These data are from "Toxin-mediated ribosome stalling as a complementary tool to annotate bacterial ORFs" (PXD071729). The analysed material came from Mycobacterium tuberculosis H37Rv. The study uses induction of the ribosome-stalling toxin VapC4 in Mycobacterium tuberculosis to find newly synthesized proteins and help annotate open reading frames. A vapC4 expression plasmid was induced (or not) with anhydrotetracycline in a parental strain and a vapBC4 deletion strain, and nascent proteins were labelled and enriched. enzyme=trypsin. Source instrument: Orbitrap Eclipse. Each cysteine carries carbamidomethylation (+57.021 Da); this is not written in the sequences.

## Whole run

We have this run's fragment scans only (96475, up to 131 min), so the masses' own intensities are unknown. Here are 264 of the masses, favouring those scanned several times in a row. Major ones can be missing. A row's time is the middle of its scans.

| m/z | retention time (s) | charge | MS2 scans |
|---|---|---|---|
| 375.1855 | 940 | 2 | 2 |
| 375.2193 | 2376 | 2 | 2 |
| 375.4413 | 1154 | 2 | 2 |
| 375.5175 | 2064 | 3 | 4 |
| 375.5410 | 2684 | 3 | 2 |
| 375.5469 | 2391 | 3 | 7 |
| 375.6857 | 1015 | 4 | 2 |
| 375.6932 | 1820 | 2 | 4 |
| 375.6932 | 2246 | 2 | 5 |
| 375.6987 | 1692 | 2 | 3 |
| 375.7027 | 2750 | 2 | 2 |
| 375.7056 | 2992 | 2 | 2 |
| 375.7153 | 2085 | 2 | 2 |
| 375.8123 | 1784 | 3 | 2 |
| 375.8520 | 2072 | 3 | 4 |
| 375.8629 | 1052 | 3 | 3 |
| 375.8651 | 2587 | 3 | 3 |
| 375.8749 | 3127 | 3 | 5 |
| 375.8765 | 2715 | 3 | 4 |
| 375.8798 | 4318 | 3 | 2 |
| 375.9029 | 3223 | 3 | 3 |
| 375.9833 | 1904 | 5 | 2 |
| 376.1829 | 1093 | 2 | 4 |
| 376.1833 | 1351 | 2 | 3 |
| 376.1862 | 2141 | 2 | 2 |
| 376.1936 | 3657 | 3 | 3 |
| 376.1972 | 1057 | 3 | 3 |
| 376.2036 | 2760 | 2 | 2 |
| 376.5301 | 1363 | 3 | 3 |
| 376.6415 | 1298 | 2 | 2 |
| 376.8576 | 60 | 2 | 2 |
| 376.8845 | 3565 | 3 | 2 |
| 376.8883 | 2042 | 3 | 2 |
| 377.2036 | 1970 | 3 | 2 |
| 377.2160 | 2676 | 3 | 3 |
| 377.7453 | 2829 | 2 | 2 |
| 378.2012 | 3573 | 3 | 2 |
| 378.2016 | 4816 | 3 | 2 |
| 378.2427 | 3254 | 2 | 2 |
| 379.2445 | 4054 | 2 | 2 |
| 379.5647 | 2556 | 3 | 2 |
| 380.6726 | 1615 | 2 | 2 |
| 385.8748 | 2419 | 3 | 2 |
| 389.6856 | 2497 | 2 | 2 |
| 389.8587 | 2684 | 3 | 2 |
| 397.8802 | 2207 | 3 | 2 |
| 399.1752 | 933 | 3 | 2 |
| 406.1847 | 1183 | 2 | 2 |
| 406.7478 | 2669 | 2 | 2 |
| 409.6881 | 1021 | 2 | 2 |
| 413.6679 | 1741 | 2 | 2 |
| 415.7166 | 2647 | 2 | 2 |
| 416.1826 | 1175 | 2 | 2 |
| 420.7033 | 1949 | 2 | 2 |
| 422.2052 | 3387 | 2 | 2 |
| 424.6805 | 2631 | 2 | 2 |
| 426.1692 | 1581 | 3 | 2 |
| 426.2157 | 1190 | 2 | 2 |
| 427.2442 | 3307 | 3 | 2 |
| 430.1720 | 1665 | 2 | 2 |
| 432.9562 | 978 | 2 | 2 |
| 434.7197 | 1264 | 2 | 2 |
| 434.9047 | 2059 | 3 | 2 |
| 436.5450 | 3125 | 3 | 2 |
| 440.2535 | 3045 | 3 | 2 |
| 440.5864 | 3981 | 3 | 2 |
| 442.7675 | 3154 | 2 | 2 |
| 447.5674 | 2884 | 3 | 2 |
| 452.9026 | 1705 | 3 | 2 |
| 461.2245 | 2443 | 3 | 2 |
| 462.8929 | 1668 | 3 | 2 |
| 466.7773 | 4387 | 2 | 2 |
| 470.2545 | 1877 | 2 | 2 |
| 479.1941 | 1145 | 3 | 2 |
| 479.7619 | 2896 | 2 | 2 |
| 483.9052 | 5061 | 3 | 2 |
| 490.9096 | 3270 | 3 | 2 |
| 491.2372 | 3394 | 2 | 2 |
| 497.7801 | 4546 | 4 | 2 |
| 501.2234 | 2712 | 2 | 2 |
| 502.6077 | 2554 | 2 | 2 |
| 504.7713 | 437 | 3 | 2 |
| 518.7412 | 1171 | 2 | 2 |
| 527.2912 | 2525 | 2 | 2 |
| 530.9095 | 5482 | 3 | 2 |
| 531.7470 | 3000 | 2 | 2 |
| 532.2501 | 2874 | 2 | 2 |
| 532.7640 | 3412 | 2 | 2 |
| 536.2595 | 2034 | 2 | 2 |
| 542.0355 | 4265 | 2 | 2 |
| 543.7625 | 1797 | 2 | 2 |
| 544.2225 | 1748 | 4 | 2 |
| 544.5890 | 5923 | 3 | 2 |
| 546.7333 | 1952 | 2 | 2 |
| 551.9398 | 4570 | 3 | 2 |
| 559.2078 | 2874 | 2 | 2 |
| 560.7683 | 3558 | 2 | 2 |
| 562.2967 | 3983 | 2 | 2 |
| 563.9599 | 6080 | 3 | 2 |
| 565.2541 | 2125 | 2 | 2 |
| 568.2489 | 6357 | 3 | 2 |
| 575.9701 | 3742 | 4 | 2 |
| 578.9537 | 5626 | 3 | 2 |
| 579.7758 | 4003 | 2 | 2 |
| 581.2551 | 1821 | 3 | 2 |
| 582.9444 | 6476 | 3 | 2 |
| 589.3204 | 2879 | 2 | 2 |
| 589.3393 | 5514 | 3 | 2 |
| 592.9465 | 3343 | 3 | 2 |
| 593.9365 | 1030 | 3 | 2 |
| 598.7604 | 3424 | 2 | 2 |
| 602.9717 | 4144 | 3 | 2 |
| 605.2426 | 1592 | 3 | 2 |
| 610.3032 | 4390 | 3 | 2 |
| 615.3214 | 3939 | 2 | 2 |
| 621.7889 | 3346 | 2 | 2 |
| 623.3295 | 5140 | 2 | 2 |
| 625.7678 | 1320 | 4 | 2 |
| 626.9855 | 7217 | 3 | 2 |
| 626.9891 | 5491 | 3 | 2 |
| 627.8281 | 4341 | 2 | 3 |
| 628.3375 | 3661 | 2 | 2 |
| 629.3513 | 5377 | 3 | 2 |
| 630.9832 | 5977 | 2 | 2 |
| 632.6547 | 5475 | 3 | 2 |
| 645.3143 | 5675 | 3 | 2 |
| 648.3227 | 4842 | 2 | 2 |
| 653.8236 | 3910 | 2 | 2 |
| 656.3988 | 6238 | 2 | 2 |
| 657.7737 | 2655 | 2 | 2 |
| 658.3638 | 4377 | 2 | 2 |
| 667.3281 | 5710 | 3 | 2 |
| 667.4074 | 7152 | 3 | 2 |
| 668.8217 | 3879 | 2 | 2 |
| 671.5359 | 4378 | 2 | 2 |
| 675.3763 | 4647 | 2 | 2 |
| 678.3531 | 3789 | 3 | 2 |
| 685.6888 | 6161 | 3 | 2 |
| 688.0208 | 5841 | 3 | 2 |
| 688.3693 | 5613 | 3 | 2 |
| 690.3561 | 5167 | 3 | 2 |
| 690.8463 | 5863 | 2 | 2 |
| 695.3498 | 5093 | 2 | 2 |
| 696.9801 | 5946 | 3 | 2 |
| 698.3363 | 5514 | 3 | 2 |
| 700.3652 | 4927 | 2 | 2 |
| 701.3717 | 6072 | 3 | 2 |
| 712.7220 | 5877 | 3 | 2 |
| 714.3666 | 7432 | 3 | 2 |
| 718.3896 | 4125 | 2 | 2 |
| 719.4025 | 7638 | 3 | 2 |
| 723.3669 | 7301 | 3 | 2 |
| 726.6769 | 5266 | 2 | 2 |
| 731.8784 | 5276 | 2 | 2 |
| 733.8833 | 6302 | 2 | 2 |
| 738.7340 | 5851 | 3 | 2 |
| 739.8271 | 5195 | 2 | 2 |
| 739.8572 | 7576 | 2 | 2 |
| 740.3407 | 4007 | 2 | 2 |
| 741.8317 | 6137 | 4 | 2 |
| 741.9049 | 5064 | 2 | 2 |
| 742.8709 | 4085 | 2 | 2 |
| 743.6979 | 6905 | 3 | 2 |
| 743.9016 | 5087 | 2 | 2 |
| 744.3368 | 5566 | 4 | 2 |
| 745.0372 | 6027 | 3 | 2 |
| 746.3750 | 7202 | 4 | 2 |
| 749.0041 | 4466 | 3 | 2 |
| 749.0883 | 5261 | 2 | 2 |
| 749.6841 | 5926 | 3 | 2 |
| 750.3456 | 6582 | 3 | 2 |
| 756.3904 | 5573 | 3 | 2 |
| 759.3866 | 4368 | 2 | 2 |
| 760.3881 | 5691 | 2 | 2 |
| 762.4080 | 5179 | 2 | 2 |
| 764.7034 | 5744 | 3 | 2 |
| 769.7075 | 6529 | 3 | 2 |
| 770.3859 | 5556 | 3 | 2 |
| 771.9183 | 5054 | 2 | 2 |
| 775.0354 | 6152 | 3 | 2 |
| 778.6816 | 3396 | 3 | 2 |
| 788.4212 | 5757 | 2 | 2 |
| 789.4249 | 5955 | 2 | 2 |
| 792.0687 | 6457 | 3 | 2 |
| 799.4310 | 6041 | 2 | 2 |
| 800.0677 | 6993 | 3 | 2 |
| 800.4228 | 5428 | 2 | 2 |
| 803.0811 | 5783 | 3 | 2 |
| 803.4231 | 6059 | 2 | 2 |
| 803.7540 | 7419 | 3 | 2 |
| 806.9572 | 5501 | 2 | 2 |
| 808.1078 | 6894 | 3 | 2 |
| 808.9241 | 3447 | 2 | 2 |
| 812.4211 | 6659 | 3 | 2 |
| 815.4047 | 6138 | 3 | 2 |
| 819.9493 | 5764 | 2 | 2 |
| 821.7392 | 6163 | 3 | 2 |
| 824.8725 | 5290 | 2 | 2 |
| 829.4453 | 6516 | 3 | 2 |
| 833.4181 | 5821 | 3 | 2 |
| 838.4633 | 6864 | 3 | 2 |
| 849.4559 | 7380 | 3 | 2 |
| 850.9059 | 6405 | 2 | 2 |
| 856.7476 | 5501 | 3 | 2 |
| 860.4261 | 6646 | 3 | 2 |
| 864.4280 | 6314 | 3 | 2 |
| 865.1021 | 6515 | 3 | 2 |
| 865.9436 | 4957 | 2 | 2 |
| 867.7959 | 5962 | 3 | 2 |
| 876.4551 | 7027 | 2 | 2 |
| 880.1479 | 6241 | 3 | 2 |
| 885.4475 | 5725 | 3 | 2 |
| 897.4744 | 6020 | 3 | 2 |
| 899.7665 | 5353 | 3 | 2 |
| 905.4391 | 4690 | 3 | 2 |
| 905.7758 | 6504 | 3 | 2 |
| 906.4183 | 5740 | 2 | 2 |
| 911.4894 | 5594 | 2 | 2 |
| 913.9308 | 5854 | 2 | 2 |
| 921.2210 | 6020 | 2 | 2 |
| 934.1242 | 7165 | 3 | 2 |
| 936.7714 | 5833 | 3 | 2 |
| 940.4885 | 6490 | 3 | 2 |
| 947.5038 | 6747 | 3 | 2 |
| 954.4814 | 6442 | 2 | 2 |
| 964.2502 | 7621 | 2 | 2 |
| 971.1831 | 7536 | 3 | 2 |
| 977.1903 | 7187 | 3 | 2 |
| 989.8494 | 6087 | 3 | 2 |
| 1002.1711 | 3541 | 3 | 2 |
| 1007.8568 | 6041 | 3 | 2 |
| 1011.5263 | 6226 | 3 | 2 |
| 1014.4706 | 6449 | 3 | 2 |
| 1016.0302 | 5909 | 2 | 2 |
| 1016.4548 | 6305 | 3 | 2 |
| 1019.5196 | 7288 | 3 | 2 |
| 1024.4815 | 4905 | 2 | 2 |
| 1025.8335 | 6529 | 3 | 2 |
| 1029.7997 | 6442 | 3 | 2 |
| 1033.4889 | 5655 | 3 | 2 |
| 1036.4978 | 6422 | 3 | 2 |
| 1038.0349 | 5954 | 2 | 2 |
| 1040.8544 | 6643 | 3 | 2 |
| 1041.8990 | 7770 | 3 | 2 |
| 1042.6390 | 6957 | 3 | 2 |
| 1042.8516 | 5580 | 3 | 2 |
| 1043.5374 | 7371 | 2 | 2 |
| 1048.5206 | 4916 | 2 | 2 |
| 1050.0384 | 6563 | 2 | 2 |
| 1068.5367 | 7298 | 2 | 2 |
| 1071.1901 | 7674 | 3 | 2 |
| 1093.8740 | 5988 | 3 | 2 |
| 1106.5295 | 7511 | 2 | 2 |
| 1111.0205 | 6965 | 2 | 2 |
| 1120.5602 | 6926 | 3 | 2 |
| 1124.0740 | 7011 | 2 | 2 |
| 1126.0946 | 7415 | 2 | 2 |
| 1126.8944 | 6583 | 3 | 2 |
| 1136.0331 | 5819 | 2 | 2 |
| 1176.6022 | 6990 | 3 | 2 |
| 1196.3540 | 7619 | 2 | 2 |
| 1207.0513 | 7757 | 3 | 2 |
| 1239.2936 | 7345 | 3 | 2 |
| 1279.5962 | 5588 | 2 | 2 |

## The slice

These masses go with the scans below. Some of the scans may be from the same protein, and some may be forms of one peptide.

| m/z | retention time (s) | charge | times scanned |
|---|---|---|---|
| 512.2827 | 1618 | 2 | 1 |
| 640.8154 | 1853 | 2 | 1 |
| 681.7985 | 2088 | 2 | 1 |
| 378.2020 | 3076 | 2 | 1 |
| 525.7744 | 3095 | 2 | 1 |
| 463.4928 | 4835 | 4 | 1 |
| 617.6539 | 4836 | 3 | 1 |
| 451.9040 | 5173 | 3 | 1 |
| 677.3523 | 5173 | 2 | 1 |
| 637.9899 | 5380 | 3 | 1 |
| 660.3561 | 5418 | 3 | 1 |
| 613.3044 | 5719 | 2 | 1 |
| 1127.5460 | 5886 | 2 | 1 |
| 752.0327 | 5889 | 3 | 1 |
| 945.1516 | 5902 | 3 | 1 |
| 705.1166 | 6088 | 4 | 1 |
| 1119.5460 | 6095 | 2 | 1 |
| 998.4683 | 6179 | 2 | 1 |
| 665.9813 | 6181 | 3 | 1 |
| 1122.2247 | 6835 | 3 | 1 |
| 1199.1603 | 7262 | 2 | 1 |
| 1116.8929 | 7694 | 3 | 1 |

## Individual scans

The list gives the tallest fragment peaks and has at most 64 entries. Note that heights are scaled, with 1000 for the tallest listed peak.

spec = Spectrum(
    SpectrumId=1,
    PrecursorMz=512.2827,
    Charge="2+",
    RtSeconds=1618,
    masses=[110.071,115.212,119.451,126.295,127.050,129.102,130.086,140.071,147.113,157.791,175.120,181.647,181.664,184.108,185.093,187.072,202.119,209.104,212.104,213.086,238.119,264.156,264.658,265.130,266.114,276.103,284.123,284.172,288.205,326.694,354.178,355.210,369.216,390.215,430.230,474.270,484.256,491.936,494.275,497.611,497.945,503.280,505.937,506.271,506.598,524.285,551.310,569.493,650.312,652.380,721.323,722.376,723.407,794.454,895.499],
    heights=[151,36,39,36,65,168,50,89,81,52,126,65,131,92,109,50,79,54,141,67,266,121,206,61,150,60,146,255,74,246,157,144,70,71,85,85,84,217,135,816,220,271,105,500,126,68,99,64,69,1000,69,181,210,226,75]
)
Peptide call: QTAAPSIAHK (99%)
Protein: 3-methyl-2-oxobutanoate dehydrogenase subunit alpha (bkdA, P9WIS3)
Annotated peaks:
110.07: immonium H
129.10: y1-H2O
130.09: y1-NH3
147.11: y1
185.09: internal PS
202.12: a2
209.10: internal AH
212.10: b2-H2O
213.09: b2-NH3
284.12: b3-NH3
284.17: y2
326.69: y6^2
354.18: b4-H2O
355.21: y3
369.22: internal APSI
430.23: b9-H2O^2
503.28: parent-H2O^2
506.27: internal PSIAH
652.38: y6
794.45: y8
895.50: y9

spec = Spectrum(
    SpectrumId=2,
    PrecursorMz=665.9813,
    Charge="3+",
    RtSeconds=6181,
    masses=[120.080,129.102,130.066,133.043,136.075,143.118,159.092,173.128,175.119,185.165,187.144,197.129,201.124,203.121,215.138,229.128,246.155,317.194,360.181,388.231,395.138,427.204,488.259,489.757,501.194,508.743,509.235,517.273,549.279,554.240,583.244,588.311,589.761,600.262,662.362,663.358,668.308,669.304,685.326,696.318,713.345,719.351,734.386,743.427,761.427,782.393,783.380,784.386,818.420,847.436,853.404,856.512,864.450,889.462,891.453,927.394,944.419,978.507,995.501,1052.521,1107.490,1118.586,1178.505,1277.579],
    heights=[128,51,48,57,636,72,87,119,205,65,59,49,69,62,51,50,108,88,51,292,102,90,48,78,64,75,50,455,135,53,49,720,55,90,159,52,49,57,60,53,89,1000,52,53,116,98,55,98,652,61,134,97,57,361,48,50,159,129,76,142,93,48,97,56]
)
Peptide call: VDGNDVLACYAVMAEAAAR (99%)
Protein: 3-methyl-2-oxobutanoate dehydrogenase subunit alpha (bkdA, P9WIS3)
Annotated peaks:
133.04: immonium C(cam)
136.08: immonium Y
175.12: y1
229.13: y2-NH3
246.16: y2
317.19: y3
360.18: y7^2
388.23: y4
395.14: internal ACY
501.19: b5
517.27: y5
583.24: b6-NH3
588.31: y6
600.26: b6
696.32: b7-NH3
713.35: b7
719.35: y7
784.39: b8
818.42: y8
889.46: y9
927.39: b9-NH3
944.42: b9
1052.52: y10
1107.49: b10
1178.51: b11
1277.58: b12

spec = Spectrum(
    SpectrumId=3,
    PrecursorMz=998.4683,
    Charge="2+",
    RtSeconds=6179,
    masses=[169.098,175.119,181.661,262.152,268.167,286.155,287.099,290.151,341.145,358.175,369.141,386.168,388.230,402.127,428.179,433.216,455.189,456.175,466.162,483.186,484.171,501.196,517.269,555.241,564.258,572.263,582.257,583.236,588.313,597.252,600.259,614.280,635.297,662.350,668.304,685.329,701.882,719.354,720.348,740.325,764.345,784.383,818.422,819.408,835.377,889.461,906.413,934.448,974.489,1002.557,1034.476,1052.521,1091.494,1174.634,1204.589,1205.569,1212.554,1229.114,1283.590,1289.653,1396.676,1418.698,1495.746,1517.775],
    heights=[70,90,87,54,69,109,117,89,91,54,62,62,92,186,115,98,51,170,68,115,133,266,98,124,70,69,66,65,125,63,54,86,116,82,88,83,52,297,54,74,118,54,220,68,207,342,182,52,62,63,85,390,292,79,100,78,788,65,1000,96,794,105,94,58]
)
The same neutral mass as scan 2, in a different charge state and at about the same time. Recurring here: that scan's y1, y4, y5, y6, y7, y8, y9 and y10.
Peptide call: VDGNDVLACYAVMAEAAAR (99%)
Protein: 3-methyl-2-oxobutanoate dehydrogenase subunit alpha (bkdA, P9WIS3)
Annotated peaks:
175.12: y1
287.10: internal DGN
358.18: a4
369.14: b4-NH3
386.17: b4
388.23: y4
402.13: internal DGND
483.19: b5-H2O
484.17: b5-NH3
501.20: b5
517.27: y5
582.26: b6-H2O
583.24: b6-NH3
588.31: y6
600.26: b6
719.35: y7
784.38: b8
818.42: y8
889.46: y9
1052.52: y10
1212.55: y11
1283.59: y12
1396.68: y13
1495.75: y14

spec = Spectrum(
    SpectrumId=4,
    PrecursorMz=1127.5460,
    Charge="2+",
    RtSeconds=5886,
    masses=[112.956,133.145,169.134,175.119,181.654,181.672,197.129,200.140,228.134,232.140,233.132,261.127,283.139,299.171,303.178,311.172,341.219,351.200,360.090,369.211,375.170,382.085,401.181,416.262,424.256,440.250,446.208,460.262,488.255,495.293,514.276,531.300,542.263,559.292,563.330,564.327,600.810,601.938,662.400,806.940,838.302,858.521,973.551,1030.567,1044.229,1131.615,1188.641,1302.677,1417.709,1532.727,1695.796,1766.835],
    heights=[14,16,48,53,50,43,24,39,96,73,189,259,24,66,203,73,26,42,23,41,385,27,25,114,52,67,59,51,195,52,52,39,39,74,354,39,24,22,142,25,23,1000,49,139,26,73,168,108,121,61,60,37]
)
Peptide call: M(+15.99)INLAYDDNGTGDPVVFIAGR (99%)
Protein: Putative non-heme bromoperoxidase BpoC (bpoC, P9WNH1)
Annotated peaks:
175.12: y1
197.13: b2-CH4SO
200.14: internal IN-CO
228.13: internal IN
232.14: y2
233.13: a2
261.13: b2
299.17: internal NLA
303.18: y3
311.17: b3-CH4SO
341.22: internal INL
375.17: b3
416.26: y4
424.26: b4-CH4SO
460.26: a4
488.26: b4
495.29: b5-CH4SO
531.30: a5
542.26: b5-NH3
559.29: b5
563.33: y5
662.40: y6
858.52: y8
973.55: y9
1030.57: y10
1131.62: y11
1188.64: y12
1302.68: y13
1417.71: y14
1532.73: y15
1695.80: y16
1766.84: y17

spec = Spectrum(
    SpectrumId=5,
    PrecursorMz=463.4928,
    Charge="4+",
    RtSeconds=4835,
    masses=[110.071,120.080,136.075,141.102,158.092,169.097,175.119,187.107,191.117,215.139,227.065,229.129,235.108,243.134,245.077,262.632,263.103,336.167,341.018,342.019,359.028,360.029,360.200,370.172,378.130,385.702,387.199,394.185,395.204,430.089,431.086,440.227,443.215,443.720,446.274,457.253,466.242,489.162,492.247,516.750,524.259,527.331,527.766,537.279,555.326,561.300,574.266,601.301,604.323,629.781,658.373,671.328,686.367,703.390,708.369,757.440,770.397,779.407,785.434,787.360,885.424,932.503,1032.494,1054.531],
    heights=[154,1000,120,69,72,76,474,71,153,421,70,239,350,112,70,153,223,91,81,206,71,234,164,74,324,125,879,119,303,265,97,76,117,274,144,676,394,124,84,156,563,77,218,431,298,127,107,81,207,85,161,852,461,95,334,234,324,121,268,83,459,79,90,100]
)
Peptide call: TWHPHQVPAFLAAGYR (99%)
Protein: Putative non-heme bromoperoxidase BpoC (bpoC, P9WNH1)
Annotated peaks:
110.07: immonium H
120.08: immonium F
136.08: immonium Y
158.09: y1-NH3
175.12: y1
394.19: b6^2
395.20: y3
443.72: b7^2
466.24: y4
492.25: b8^2
527.77: b9^2
537.28: y5
601.30: b10^2
787.36: b6
1054.53: b9
Likely interfering peptide: RGELVMVFPGGAR, charge 3, m/z 463.59; its peaks: y4 360.20, y5 457.25, b5 555.33, y6 604.32, b6 686.37, y7 703.39, b7 785.43, b8 932.50

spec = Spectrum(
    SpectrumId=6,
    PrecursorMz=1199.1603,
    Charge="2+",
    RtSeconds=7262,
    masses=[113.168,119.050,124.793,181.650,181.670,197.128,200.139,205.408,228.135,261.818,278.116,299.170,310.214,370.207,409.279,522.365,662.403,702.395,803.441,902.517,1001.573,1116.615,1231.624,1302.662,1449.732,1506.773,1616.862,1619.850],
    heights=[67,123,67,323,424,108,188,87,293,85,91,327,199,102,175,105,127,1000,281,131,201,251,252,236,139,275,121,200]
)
Peptide call: NIAAPVLVIGFADDVVTPPYLGR (99%)
Protein: Putative non-heme bromoperoxidase BpoC (bpoC, P9WNH1)
Annotated peaks:
197.13: internal PV
200.14: a2
228.14: b2
299.17: b3
310.21: internal PVL
370.21: b4
409.28: internal PVLV
522.37: internal PVLVI
702.40: y6
803.44: y7
902.52: y8
1001.57: y9
1116.62: y10
1231.62: y11
1302.66: y12
1449.73: y13
1506.77: y14
1619.85: y15

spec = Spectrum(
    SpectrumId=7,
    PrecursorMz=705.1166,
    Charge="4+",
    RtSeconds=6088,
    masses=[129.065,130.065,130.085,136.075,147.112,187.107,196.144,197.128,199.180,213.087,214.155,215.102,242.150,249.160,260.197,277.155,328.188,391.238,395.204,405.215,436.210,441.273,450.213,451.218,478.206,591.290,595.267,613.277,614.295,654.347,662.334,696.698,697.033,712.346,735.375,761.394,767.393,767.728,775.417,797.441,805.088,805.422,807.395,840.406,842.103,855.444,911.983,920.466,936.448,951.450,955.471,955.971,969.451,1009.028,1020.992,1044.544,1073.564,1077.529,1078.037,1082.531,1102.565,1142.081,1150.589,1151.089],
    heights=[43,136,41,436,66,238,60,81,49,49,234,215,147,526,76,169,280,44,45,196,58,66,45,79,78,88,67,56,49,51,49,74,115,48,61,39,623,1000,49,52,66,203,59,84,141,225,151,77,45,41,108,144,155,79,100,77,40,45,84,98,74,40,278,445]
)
Peptide call: YLQIPDAGHLGFFERPEAVNTAMLK (90%)
Protein: Putative non-heme bromoperoxidase BpoC (bpoC, P9WNH1)
Annotated peaks:
130.09: y1-NH3
136.08: immonium Y
147.11: y1
249.16: a2
260.20: y2
277.16: b2
391.24: y3
405.22: b3
478.21: internal PDAGH
591.29: internal PDAGHL
696.70: y19^3
697.03: y19^3+i
767.39: y21^3
767.73: y21^3+i
805.09: y22^3
855.44: y15^2
911.98: y16^2
1009.03: y18^2
1044.54: y19^2
1073.56: y10
1142.08: y21-NH3^2
1150.59: y21^2
1151.09: y21^2+i

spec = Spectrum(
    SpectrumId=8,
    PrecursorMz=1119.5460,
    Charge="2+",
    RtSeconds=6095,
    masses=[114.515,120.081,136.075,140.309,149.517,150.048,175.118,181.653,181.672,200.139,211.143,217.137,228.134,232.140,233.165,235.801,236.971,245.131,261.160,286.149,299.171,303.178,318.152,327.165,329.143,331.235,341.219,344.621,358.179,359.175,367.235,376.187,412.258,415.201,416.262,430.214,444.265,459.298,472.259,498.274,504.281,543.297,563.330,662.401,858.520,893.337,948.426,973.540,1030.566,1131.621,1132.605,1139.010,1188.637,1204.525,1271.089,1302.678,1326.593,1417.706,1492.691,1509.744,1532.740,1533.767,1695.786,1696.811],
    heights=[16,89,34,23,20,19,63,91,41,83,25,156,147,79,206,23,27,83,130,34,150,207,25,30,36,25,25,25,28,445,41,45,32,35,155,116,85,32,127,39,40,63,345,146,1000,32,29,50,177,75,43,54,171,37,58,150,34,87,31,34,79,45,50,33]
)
Compared with scan 4, the neutral mass is about 16.00 Da lighter. Recurring here: that scan's y9, y10, y11, y12, y13, y14, y15 and y16. Moved by the same mass: that scan's b2 to 245.13, b3 to 359.18, b4 to 472.26, b5 to 543.30.
Peptide call: MINLAYDDNGTGDPVVFIAGR (99%)
Protein: Putative non-heme bromoperoxidase BpoC (bpoC, P9WNH1)
Annotated peaks:
120.08: immonium F
136.08: immonium Y
175.12: y1
200.14: internal IN-CO
217.14: a2
228.13: internal IN
232.14: y2
233.17: internal FI-CO
245.13: b2
261.16: internal FI
286.15: y3-NH3
299.17: internal NLA
303.18: y3
341.22: internal INL
359.18: b3
412.26: internal INLA
416.26: y4
444.27: a4
459.30: internal VVFI
472.26: b4
543.30: b5
563.33: y5
662.40: y6
858.52: y8
973.54: y9
1030.57: y10
1131.62: y11
1188.64: y12
1302.68: y13
1417.71: y14
1532.74: y15
1695.79: y16

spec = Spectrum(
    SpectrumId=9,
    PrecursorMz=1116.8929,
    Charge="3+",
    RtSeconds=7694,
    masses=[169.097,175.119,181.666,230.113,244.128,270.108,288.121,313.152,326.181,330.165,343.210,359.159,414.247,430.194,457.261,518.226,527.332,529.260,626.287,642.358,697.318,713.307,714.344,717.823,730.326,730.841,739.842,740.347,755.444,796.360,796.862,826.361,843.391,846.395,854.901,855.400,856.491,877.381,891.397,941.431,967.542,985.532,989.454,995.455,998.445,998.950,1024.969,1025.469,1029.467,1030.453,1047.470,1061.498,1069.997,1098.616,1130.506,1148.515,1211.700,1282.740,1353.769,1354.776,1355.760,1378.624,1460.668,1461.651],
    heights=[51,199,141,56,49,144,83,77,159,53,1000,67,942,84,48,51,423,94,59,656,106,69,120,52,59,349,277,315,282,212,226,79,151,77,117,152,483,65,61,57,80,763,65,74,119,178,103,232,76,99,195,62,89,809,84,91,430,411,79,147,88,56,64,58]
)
Peptide call: GIGATENAEGFTTQTMVADTAALIETLDIAPAR (99%)
Protein: Putative non-heme bromoperoxidase BpoC (bpoC, P9WNH1)
Annotated peaks:
169.10: internal AP
175.12: y1
230.11: internal TQ
244.13: internal TAA
270.11: internal ADT-H2O
288.12: internal ADT
326.18: y3-NH3
330.17: internal TLD
343.21: y3
359.16: internal GATE
414.25: y4
527.33: y5
529.26: b6
642.36: y6
697.32: b8-NH3
714.34: b8
755.44: y7
826.36: b9-NH3
843.39: b9
856.49: y8
985.53: y9
1029.47: b11-H2O
1030.45: b11-NH3
1047.47: b11
1098.62: y10
1130.51: b12-H2O
1148.52: b12
1211.70: y11
1282.74: y12
1353.77: y13
1460.67: b15-H2O
1461.65: b15-NH3

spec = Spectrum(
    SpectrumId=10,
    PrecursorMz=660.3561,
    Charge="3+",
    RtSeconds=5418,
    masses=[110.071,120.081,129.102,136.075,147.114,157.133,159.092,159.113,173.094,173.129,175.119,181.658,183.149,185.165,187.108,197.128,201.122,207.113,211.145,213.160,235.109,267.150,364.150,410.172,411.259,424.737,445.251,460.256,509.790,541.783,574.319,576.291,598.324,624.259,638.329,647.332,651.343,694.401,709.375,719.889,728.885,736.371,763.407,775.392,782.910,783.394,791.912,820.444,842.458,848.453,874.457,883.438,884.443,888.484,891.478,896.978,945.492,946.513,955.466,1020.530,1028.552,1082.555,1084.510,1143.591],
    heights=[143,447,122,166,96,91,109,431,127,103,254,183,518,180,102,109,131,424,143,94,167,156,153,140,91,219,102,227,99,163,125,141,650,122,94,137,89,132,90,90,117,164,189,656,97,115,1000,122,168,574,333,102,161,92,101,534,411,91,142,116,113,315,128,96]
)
Peptide call: SVPIGTQTLHAVGAAMAAQR (99%)
Protein: 3-methyl-2-oxobutanoate dehydrogenase subunit alpha (bkdA, P9WIS3)
Annotated peaks:
110.07: immonium H
159.11: a2
175.12: y1
183.15: internal PI-CO
187.11: b2
197.13: internal VP
211.15: internal PI
445.25: y4
541.78: y11^2
576.29: y5
598.32: y12^2
647.33: y6
763.41: y15^2
775.39: y8
782.91: y16-H2O^2
783.39: y16-NH3^2
791.91: y16^2
848.45: y17^2
874.46: y9
896.98: y18^2
945.49: y10
946.51: y19^2
1082.56: y11

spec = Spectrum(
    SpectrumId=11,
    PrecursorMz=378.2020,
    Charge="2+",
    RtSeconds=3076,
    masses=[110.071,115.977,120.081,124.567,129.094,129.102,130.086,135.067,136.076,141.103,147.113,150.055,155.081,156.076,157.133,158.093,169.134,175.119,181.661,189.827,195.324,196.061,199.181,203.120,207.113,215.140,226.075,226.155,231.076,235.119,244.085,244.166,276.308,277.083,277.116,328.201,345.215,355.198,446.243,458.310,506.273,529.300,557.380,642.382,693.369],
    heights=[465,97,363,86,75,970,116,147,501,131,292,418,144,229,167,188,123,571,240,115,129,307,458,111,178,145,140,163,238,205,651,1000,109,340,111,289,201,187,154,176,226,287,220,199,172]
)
Peptide call: unknown

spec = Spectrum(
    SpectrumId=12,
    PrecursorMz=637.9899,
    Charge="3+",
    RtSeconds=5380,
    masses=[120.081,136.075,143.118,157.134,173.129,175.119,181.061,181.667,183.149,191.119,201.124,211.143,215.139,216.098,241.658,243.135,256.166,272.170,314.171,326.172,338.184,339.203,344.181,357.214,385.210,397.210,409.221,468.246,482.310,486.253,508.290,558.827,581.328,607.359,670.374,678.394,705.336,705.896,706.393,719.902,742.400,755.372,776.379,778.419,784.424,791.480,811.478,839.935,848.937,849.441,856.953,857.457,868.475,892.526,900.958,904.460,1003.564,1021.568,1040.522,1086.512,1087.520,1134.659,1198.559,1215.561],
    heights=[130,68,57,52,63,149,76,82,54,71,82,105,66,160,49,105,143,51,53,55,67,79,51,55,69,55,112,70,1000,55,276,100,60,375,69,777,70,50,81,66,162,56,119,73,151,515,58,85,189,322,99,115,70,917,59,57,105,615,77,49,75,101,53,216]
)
Peptide call: SQEEVDRWATLDPIPR (90%)
Protein: 3-methyl-2-oxobutanoate dehydrogenase subunit alpha (bkdA, P9WIS3)
Annotated peaks:
175.12: y1
216.10: b2
241.66: y4^2
272.17: y2
326.17: internal LDP
482.31: y4
719.90: y12^2
784.42: y13^2
811.48: y7
839.94: y14-H2O^2
848.94: y14^2
849.44: y14^2+i
904.46: y15-NH3^2
Likely interfering peptide: AALETLAVVAYR, charge 2, m/z 638.87; its peaks: b3 256.17, y2 338.18, b4 385.21, y3 409.22, b5 486.25, y4 508.29, y5 607.36, b7 670.37, y6 678.39, y7 791.48, y8 892.53, y9 1021.57, y10 1134.66

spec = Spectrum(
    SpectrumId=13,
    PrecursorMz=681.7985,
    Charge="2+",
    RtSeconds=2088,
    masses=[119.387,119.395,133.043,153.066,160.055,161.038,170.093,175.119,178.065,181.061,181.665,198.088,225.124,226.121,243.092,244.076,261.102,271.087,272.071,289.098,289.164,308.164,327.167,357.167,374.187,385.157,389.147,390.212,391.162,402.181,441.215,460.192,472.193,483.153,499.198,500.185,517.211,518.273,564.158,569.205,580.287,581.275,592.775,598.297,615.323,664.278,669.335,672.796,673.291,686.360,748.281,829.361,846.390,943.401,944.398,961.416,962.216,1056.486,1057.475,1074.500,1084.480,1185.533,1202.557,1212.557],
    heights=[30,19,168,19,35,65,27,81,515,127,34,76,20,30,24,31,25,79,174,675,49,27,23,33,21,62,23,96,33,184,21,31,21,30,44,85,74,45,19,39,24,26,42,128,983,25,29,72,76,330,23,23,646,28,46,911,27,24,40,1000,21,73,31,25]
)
Peptide call: CQLDCAPQTNR (99%)
Protein: Putative non-heme bromoperoxidase BpoC (bpoC, P9WNH1)
Annotated peaks:
133.04: a1
175.12: y1
226.12: internal PQ
261.10: a2
271.09: b2-H2O
272.07: b2-NH3
289.10: b2
289.16: y2
308.16: y5^2
327.17: internal PQT
374.19: a3
385.16: b3-NH3
389.15: internal LDC
390.21: y3
402.18: b3
499.20: b4-H2O
500.19: b4-NH3
517.21: b4
518.27: y4
592.78: y10-H2O^2
598.30: y5-NH3
615.32: y5
669.34: y6-NH3
672.80: parent-H2O^2
673.29: parent-NH3^2
686.36: y6
748.28: b6
829.36: y7-NH3
846.39: y7
943.40: y8-H2O
944.40: y8-NH3
961.42: y8
1056.49: y9-H2O
1057.48: y9-NH3
1074.50: y9
1185.53: y10-NH3
1202.56: y10

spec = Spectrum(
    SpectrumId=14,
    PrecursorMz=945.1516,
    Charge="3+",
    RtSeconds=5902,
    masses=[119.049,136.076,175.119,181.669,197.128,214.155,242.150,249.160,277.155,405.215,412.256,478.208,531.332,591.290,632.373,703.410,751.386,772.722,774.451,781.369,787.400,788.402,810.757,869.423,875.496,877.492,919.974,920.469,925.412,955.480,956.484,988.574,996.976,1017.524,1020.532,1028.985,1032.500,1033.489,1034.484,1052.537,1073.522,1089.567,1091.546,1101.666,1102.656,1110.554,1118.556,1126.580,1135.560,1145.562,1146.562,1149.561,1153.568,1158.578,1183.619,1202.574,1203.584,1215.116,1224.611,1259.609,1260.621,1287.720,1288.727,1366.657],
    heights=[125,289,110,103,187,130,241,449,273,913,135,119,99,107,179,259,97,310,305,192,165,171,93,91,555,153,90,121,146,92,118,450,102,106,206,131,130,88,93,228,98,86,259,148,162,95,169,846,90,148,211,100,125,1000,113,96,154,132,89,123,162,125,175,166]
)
Against scan 7, the neutral mass is about 16.00 Da heavier. Shared peaks include scan 7's b2 and b3. Moved by the same mass, divided by the ion's charge: that scan's y10 to 1089.57, y16^2 to 919.97, y19^2 to 1052.54, y21^2 to 1158.58.
Peptide call: YLQIPDAGHLGFFERPEAVNTAM(+15.99)LK (90%)
Protein: Putative non-heme bromoperoxidase BpoC (bpoC, P9WNH1)
Annotated peaks:
136.08: immonium Y
249.16: a2
277.16: b2
405.22: b3
478.21: internal PDAGH
591.29: internal PDAGHL
919.97: y16^2
920.47: y16^2+i
1020.53: y19-CH4SO^2
1052.54: y19^2
1089.57: y10
1091.55: b10-NH3
1126.58: y21-CH4SO^2
1149.56: y21-H2O^2
1158.58: y21^2
1215.12: y22^2
Likely interfering peptide: YVIHAATM(+15.99)ELGGPTSGEIITAATAATLR, charge 3, m/z 944.49; its peaks: y1 175.12, y6 632.37, y7 703.41, y8 774.45, y9 875.50, y10 988.57, y11 1101.67, b10 1145.56, b12 1259.61, y13 1287.72

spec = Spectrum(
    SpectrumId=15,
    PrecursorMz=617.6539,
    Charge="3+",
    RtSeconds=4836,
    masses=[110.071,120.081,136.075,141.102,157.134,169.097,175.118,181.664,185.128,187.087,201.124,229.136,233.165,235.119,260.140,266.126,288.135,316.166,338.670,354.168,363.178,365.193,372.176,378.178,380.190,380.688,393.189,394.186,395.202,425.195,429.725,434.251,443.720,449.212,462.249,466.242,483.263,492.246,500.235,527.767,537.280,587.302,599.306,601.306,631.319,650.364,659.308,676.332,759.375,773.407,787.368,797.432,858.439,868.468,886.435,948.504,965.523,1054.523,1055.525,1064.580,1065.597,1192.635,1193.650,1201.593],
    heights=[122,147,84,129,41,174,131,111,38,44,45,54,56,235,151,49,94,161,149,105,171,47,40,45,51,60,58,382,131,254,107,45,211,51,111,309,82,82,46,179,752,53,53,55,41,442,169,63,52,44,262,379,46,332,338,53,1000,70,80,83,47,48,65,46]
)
Same neutral mass as scan 5, at another charge and at about the same time. Recurring here: that scan's b8^2, b9, b9^2, b10^2, y1, y3, y4 and y5.
Peptide call: TWHPHQVPAFLAAGYR (99%)
Protein: Putative non-heme bromoperoxidase BpoC (bpoC, P9WNH1)
Annotated peaks:
110.07: immonium H
120.08: immonium F
136.08: immonium Y
141.10: internal PA-CO
157.13: internal LA-CO
169.10: internal PA
175.12: y1
185.13: internal LA
235.12: internal HP
260.14: a2
266.13: internal HQ
288.14: b2
316.17: internal PAF
363.18: internal PHQ
365.19: internal HQV
372.18: internal HPH
378.18: y3-NH3
394.19: b6^2
395.20: y3
425.20: b3
443.72: b7^2
449.21: y4-NH3
462.25: internal PHQV
466.24: y4
483.26: y9^2
492.25: b8^2
500.24: internal HPHQ
527.77: b9^2
537.28: y5
601.31: b10^2
650.36: y6
659.31: b5
759.38: a6
787.37: b6
797.43: y7
858.44: a7
868.47: y8
886.44: b7
948.50: y9-NH3
965.52: y9
1054.52: b9
1055.53: b9+i
1201.59: b10

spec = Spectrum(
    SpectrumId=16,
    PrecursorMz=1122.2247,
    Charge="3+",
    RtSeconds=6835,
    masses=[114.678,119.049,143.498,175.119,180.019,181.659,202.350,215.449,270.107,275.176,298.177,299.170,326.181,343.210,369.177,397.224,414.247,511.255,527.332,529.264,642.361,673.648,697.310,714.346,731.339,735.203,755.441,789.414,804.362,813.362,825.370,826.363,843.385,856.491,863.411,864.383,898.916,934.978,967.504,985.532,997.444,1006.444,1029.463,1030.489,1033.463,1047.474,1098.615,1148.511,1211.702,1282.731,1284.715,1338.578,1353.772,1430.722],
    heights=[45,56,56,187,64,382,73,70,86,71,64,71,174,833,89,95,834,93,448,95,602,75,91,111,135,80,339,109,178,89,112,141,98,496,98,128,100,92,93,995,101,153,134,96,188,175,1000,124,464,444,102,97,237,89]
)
Compared with scan 9, the neutral mass is about 16.00 Da heavier. The peaks in common include scan 9's y6, y7, y8, y9, y10, y11, y12 and y13.
Peptide call: GIGATENAEGFTTQTM(+15.99)VADTAALIETLDIAPAR (99%)
Protein: Putative non-heme bromoperoxidase BpoC (bpoC, P9WNH1)
Annotated peaks:
175.12: y1
299.17: b4
326.18: y3-NH3
343.21: y3
397.22: y4-NH3
414.25: y4
511.26: b6-H2O
527.33: y5
529.26: b6
642.36: y6
697.31: b8-NH3
714.35: b8
755.44: y7
825.37: b9-H2O
826.36: b9-NH3
843.39: b9
856.49: y8
985.53: y9
1029.46: b11-H2O
1047.47: b11
1098.62: y10
1148.51: b12
1211.70: y11
1282.73: y12
1353.77: y13

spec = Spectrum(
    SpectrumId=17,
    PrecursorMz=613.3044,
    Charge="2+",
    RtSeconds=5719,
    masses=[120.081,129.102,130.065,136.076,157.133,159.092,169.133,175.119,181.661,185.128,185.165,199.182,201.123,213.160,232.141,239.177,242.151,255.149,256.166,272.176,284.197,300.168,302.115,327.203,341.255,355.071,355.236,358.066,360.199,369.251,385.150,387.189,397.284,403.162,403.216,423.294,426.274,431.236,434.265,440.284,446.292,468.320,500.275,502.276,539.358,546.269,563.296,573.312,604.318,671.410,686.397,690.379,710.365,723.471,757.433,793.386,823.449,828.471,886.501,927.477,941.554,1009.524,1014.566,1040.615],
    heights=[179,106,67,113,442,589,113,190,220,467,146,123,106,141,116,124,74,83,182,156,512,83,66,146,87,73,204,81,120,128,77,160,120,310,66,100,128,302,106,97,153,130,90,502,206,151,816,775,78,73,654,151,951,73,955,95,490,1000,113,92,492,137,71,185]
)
Peptide call: TDWLFPQYR (99%)
Protein: 3-methyl-2-oxobutanoate dehydrogenase subunit alpha (bkdA, P9WIS3)
Annotated peaks:
120.08: immonium F
136.08: immonium Y
159.09: immonium W
175.12: y1
385.15: b3-H2O
403.16: b3
546.27: y4-NH3
563.30: y4
710.37: y5
823.45: y6
1009.52: y7
Likely interfering peptide: ALVLAALAAAQGR, charge 2, m/z 612.88; its peaks: b2 185.13, y2 232.14, b3 284.20, y3 360.20, b4 397.28, y4 431.24, b5 468.32, y5 502.28, b6 539.36, y6 573.31, y7 686.40, y8 757.43, y9 828.47, y10 941.55

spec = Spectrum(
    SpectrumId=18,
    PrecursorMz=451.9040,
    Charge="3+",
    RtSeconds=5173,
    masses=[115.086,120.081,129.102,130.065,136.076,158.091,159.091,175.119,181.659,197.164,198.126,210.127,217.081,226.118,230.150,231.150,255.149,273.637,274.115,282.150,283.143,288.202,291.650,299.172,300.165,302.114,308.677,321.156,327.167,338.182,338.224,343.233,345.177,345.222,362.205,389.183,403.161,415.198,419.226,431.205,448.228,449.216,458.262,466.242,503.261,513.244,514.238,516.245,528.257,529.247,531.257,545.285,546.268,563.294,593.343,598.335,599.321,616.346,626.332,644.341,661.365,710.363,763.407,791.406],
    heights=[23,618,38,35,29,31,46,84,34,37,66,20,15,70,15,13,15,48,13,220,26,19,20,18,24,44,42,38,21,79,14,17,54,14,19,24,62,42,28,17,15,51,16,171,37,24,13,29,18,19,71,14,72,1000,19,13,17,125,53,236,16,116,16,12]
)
Relative to scan 17, the neutral mass is about 128.10 Da heavier. The peaks in common include scan 17's y1, y4 and y5. Moved by the same mass: that scan's b3 to 531.26 (b4 here).
Peptide call: KTDWLFPQYR (99%)
Protein: 3-methyl-2-oxobutanoate dehydrogenase subunit alpha (bkdA, P9WIS3)
Annotated peaks:
120.08: immonium F
136.08: immonium Y
158.09: y1-NH3
159.09: immonium W
175.12: y1
217.08: internal TD
226.12: internal PQ
230.15: b2
273.64: y4-NH3^2
282.15: y4^2
302.11: internal DW
321.16: y2-NH3
327.17: b3-H2O
338.18: y2
345.18: b3
389.18: internal PQY
403.16: internal TDW
415.20: internal DWL
448.23: y3-H2O
449.22: y3-NH3
466.24: y3
503.26: a4
513.24: b4-H2O
516.25: internal TDWL
531.26: b4
545.29: y4-H2O
546.27: y4-NH3
563.29: y4
616.35: a5
626.33: b5-H2O
644.34: b5
710.36: y5
791.41: b6

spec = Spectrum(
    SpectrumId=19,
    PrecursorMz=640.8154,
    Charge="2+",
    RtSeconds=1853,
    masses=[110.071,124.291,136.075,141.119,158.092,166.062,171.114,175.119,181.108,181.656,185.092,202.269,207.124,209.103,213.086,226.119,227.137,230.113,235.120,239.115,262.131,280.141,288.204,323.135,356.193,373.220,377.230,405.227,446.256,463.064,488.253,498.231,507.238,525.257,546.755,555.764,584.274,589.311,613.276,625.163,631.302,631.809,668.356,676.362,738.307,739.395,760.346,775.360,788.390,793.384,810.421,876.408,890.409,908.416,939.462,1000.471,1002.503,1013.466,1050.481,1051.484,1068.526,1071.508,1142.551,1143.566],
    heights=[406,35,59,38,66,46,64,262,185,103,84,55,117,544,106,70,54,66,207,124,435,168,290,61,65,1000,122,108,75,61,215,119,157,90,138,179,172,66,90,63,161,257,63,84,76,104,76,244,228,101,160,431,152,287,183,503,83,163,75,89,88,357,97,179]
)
Peptide call: LGPHTTADDPTR (99%)
Protein: 3-methyl-2-oxobutanoate dehydrogenase subunit alpha (bkdA, P9WIS3)
Annotated peaks:
110.07: immonium H
158.09: y1-NH3
171.11: b2
175.12: y1
185.09: internal DP-CO
207.12: internal PH-CO
213.09: internal DP
235.12: internal PH
239.12: internal HT
356.19: y3-NH3
373.22: y3
377.23: a4
405.23: b4
488.25: y4
498.23: y9-H2O^2
507.24: y9^2
546.76: y10-H2O^2
555.76: y10^2
584.27: y11^2
589.31: b6-H2O
631.81: parent-H2O^2
775.36: y7
793.38: b8
876.41: y8
890.41: b9-H2O
908.42: b9
1013.47: y9

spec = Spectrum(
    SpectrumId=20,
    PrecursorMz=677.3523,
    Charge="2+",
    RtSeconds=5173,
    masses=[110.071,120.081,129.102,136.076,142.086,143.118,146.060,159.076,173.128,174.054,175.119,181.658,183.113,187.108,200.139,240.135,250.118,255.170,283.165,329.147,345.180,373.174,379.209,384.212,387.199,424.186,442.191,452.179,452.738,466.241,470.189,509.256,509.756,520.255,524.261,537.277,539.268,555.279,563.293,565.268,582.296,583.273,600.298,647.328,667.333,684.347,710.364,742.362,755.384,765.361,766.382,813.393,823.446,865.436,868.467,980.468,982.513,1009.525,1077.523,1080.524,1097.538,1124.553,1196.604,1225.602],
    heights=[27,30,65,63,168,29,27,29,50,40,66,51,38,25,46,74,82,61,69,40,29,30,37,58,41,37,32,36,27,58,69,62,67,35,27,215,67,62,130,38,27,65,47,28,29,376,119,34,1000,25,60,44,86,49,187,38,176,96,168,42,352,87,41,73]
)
The same neutral mass as scan 18, in a different charge state and at about the same time. Shared peaks include scan 18's b3, y1, y3, y4 and y5.
Peptide call: KTDWLFPQYR (99%)
Protein: 3-methyl-2-oxobutanoate dehydrogenase subunit alpha (bkdA, P9WIS3)
Annotated peaks:
120.08: immonium F
136.08: immonium Y
175.12: y1
345.18: b3
387.20: b6-H2O^2
466.24: y3
563.29: y4
710.36: y5
823.45: y6
1009.53: y7
1124.55: y8
1225.60: y9

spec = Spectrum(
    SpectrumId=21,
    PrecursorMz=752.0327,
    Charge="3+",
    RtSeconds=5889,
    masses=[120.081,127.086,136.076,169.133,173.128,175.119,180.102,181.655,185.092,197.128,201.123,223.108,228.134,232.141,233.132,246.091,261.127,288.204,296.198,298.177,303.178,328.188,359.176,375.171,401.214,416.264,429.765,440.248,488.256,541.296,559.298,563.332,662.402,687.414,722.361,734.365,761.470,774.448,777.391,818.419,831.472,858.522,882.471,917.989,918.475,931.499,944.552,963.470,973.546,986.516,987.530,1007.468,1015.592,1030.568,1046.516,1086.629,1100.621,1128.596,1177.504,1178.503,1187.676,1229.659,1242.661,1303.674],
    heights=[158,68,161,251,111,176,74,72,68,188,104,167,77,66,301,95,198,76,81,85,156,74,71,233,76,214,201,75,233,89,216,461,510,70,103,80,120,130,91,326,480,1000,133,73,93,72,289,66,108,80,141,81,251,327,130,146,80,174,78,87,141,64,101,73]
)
Same neutral mass as scan 4, at another charge and at about the same time. Shared peaks include that scan's y2, y3, y4, y5, y6, y8, y9 and y10.
Peptide call: M(+15.99)INLAYDDNGTGDPVVFIAGR (99%)
Protein: Putative non-heme bromoperoxidase BpoC (bpoC, P9WNH1)
Annotated peaks:
120.08: immonium F
136.08: immonium Y
175.12: y1
197.13: b2-CH4SO
228.13: internal IN
232.14: y2
233.13: a2
261.13: b2
296.20: internal PVV
303.18: y3
375.17: b3
416.26: y4
429.77: y8^2
488.26: b4
559.30: b5
563.33: y5
662.40: y6
722.36: b6
761.47: y7
858.52: y8
973.55: y9
1030.57: y10
Likely interfering peptide: TTLTAALGSTLAQVR, charge 2, m/z 751.93; its peaks: y6 687.41, y7 774.45, y8 831.47, y9 944.55, y10 1015.59, y11 1086.63, y12 1187.68

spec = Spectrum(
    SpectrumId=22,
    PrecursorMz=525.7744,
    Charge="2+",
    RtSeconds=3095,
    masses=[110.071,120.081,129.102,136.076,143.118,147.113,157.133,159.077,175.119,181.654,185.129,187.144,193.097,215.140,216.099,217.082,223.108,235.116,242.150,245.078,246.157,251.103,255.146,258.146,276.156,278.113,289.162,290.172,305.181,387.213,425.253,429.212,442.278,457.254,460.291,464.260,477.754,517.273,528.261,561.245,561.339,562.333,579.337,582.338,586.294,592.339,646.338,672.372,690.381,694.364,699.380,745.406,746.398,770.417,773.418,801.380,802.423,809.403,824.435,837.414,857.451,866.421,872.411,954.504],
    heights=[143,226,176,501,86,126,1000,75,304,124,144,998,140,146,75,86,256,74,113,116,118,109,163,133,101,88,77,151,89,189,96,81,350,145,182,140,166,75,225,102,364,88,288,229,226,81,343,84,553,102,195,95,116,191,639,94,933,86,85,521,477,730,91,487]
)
Peptide call: AIGYGM(+15.99)PGIR (99%)
Protein: 3-methyl-2-oxobutanoate dehydrogenase subunit alpha (bkdA, P9WIS3)
Annotated peaks:
136.08: immonium Y
157.13: a2
175.12: y1
185.13: b2
242.15: b3
278.11: internal GYG
425.25: y4-NH3
442.28: y4
582.34: y6-CH4SO
646.34: y6
745.41: y7-CH4SO
802.42: y8-CH4SO
809.40: y7
866.42: y8
Likely interfering peptide: TLM(+15.99)ETTLAR, charge 2, m/z 526.28; its peaks: b2 215.14, y2 246.16, y4 460.29, y5 561.34, y6 690.38, y7 837.41

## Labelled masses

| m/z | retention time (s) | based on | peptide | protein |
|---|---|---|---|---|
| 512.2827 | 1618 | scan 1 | QTAAPSIAHK | bkdA |
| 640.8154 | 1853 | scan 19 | LGPHTTADDPTR | bkdA |
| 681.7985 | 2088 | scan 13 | CQLDCAPQTNR | bpoC |
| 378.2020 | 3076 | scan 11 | unassigned | - |
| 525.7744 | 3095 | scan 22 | AIGYGM(+15.99)PGIR | bkdA |
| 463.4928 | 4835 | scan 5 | TWHPHQVPAFLAAGYR | bpoC |
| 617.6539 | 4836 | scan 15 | TWHPHQVPAFLAAGYR | bpoC |
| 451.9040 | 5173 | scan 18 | KTDWLFPQYR | bkdA |
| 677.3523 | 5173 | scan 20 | KTDWLFPQYR | bkdA |
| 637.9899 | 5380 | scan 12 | SQEEVDRWATLDPIPR | bkdA |
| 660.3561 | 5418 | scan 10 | SVPIGTQTLHAVGAAMAAQR | bkdA |
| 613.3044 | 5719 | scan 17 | TDWLFPQYR | bkdA |
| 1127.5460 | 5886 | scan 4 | M(+15.99)INLAYDDNGTGDPVVFIAGR | bpoC |
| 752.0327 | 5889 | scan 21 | M(+15.99)INLAYDDNGTGDPVVFIAGR | bpoC |
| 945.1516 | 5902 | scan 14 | YLQIPDAGHLGFFERPEAVNTAM(+15.99)LK | bpoC |
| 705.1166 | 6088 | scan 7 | YLQIPDAGHLGFFERPEAVNTAMLK | bpoC |
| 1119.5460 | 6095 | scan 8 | MINLAYDDNGTGDPVVFIAGR | bpoC |
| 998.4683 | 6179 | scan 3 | VDGNDVLACYAVMAEAAAR | bkdA |
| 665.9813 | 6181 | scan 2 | VDGNDVLACYAVMAEAAAR | bkdA |
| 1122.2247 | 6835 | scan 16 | GIGATENAEGFTTQTM(+15.99)VADTAALIETLDIAPAR | bpoC |
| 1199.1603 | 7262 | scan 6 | NIAAPVLVIGFADDVVTPPYLGR | bpoC |
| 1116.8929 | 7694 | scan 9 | GIGATENAEGFTTQTMVADTAALIETLDIAPAR | bpoC |

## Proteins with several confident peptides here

- Scans 1, 2, 3, 10, 12, 17, 18, 19, 20 and 22: 8 peptides of 3-methyl-2-oxobutanoate dehydrogenase subunit alpha (bkdA, P9WIS3). These scans cover residues 92-101, 139-158, 211-249, 266-277 and 280-295 of its 367 residues.
- Scans 4, 5, 6, 7, 8, 9, 13, 14, 15, 16 and 21: 6 peptides of Putative non-heme bromoperoxidase BpoC (bpoC, P9WNH1). These scans cover residues 1-21, 27-42, 50-82, 182-192, 198-220 and 231-255 of its 262 residues.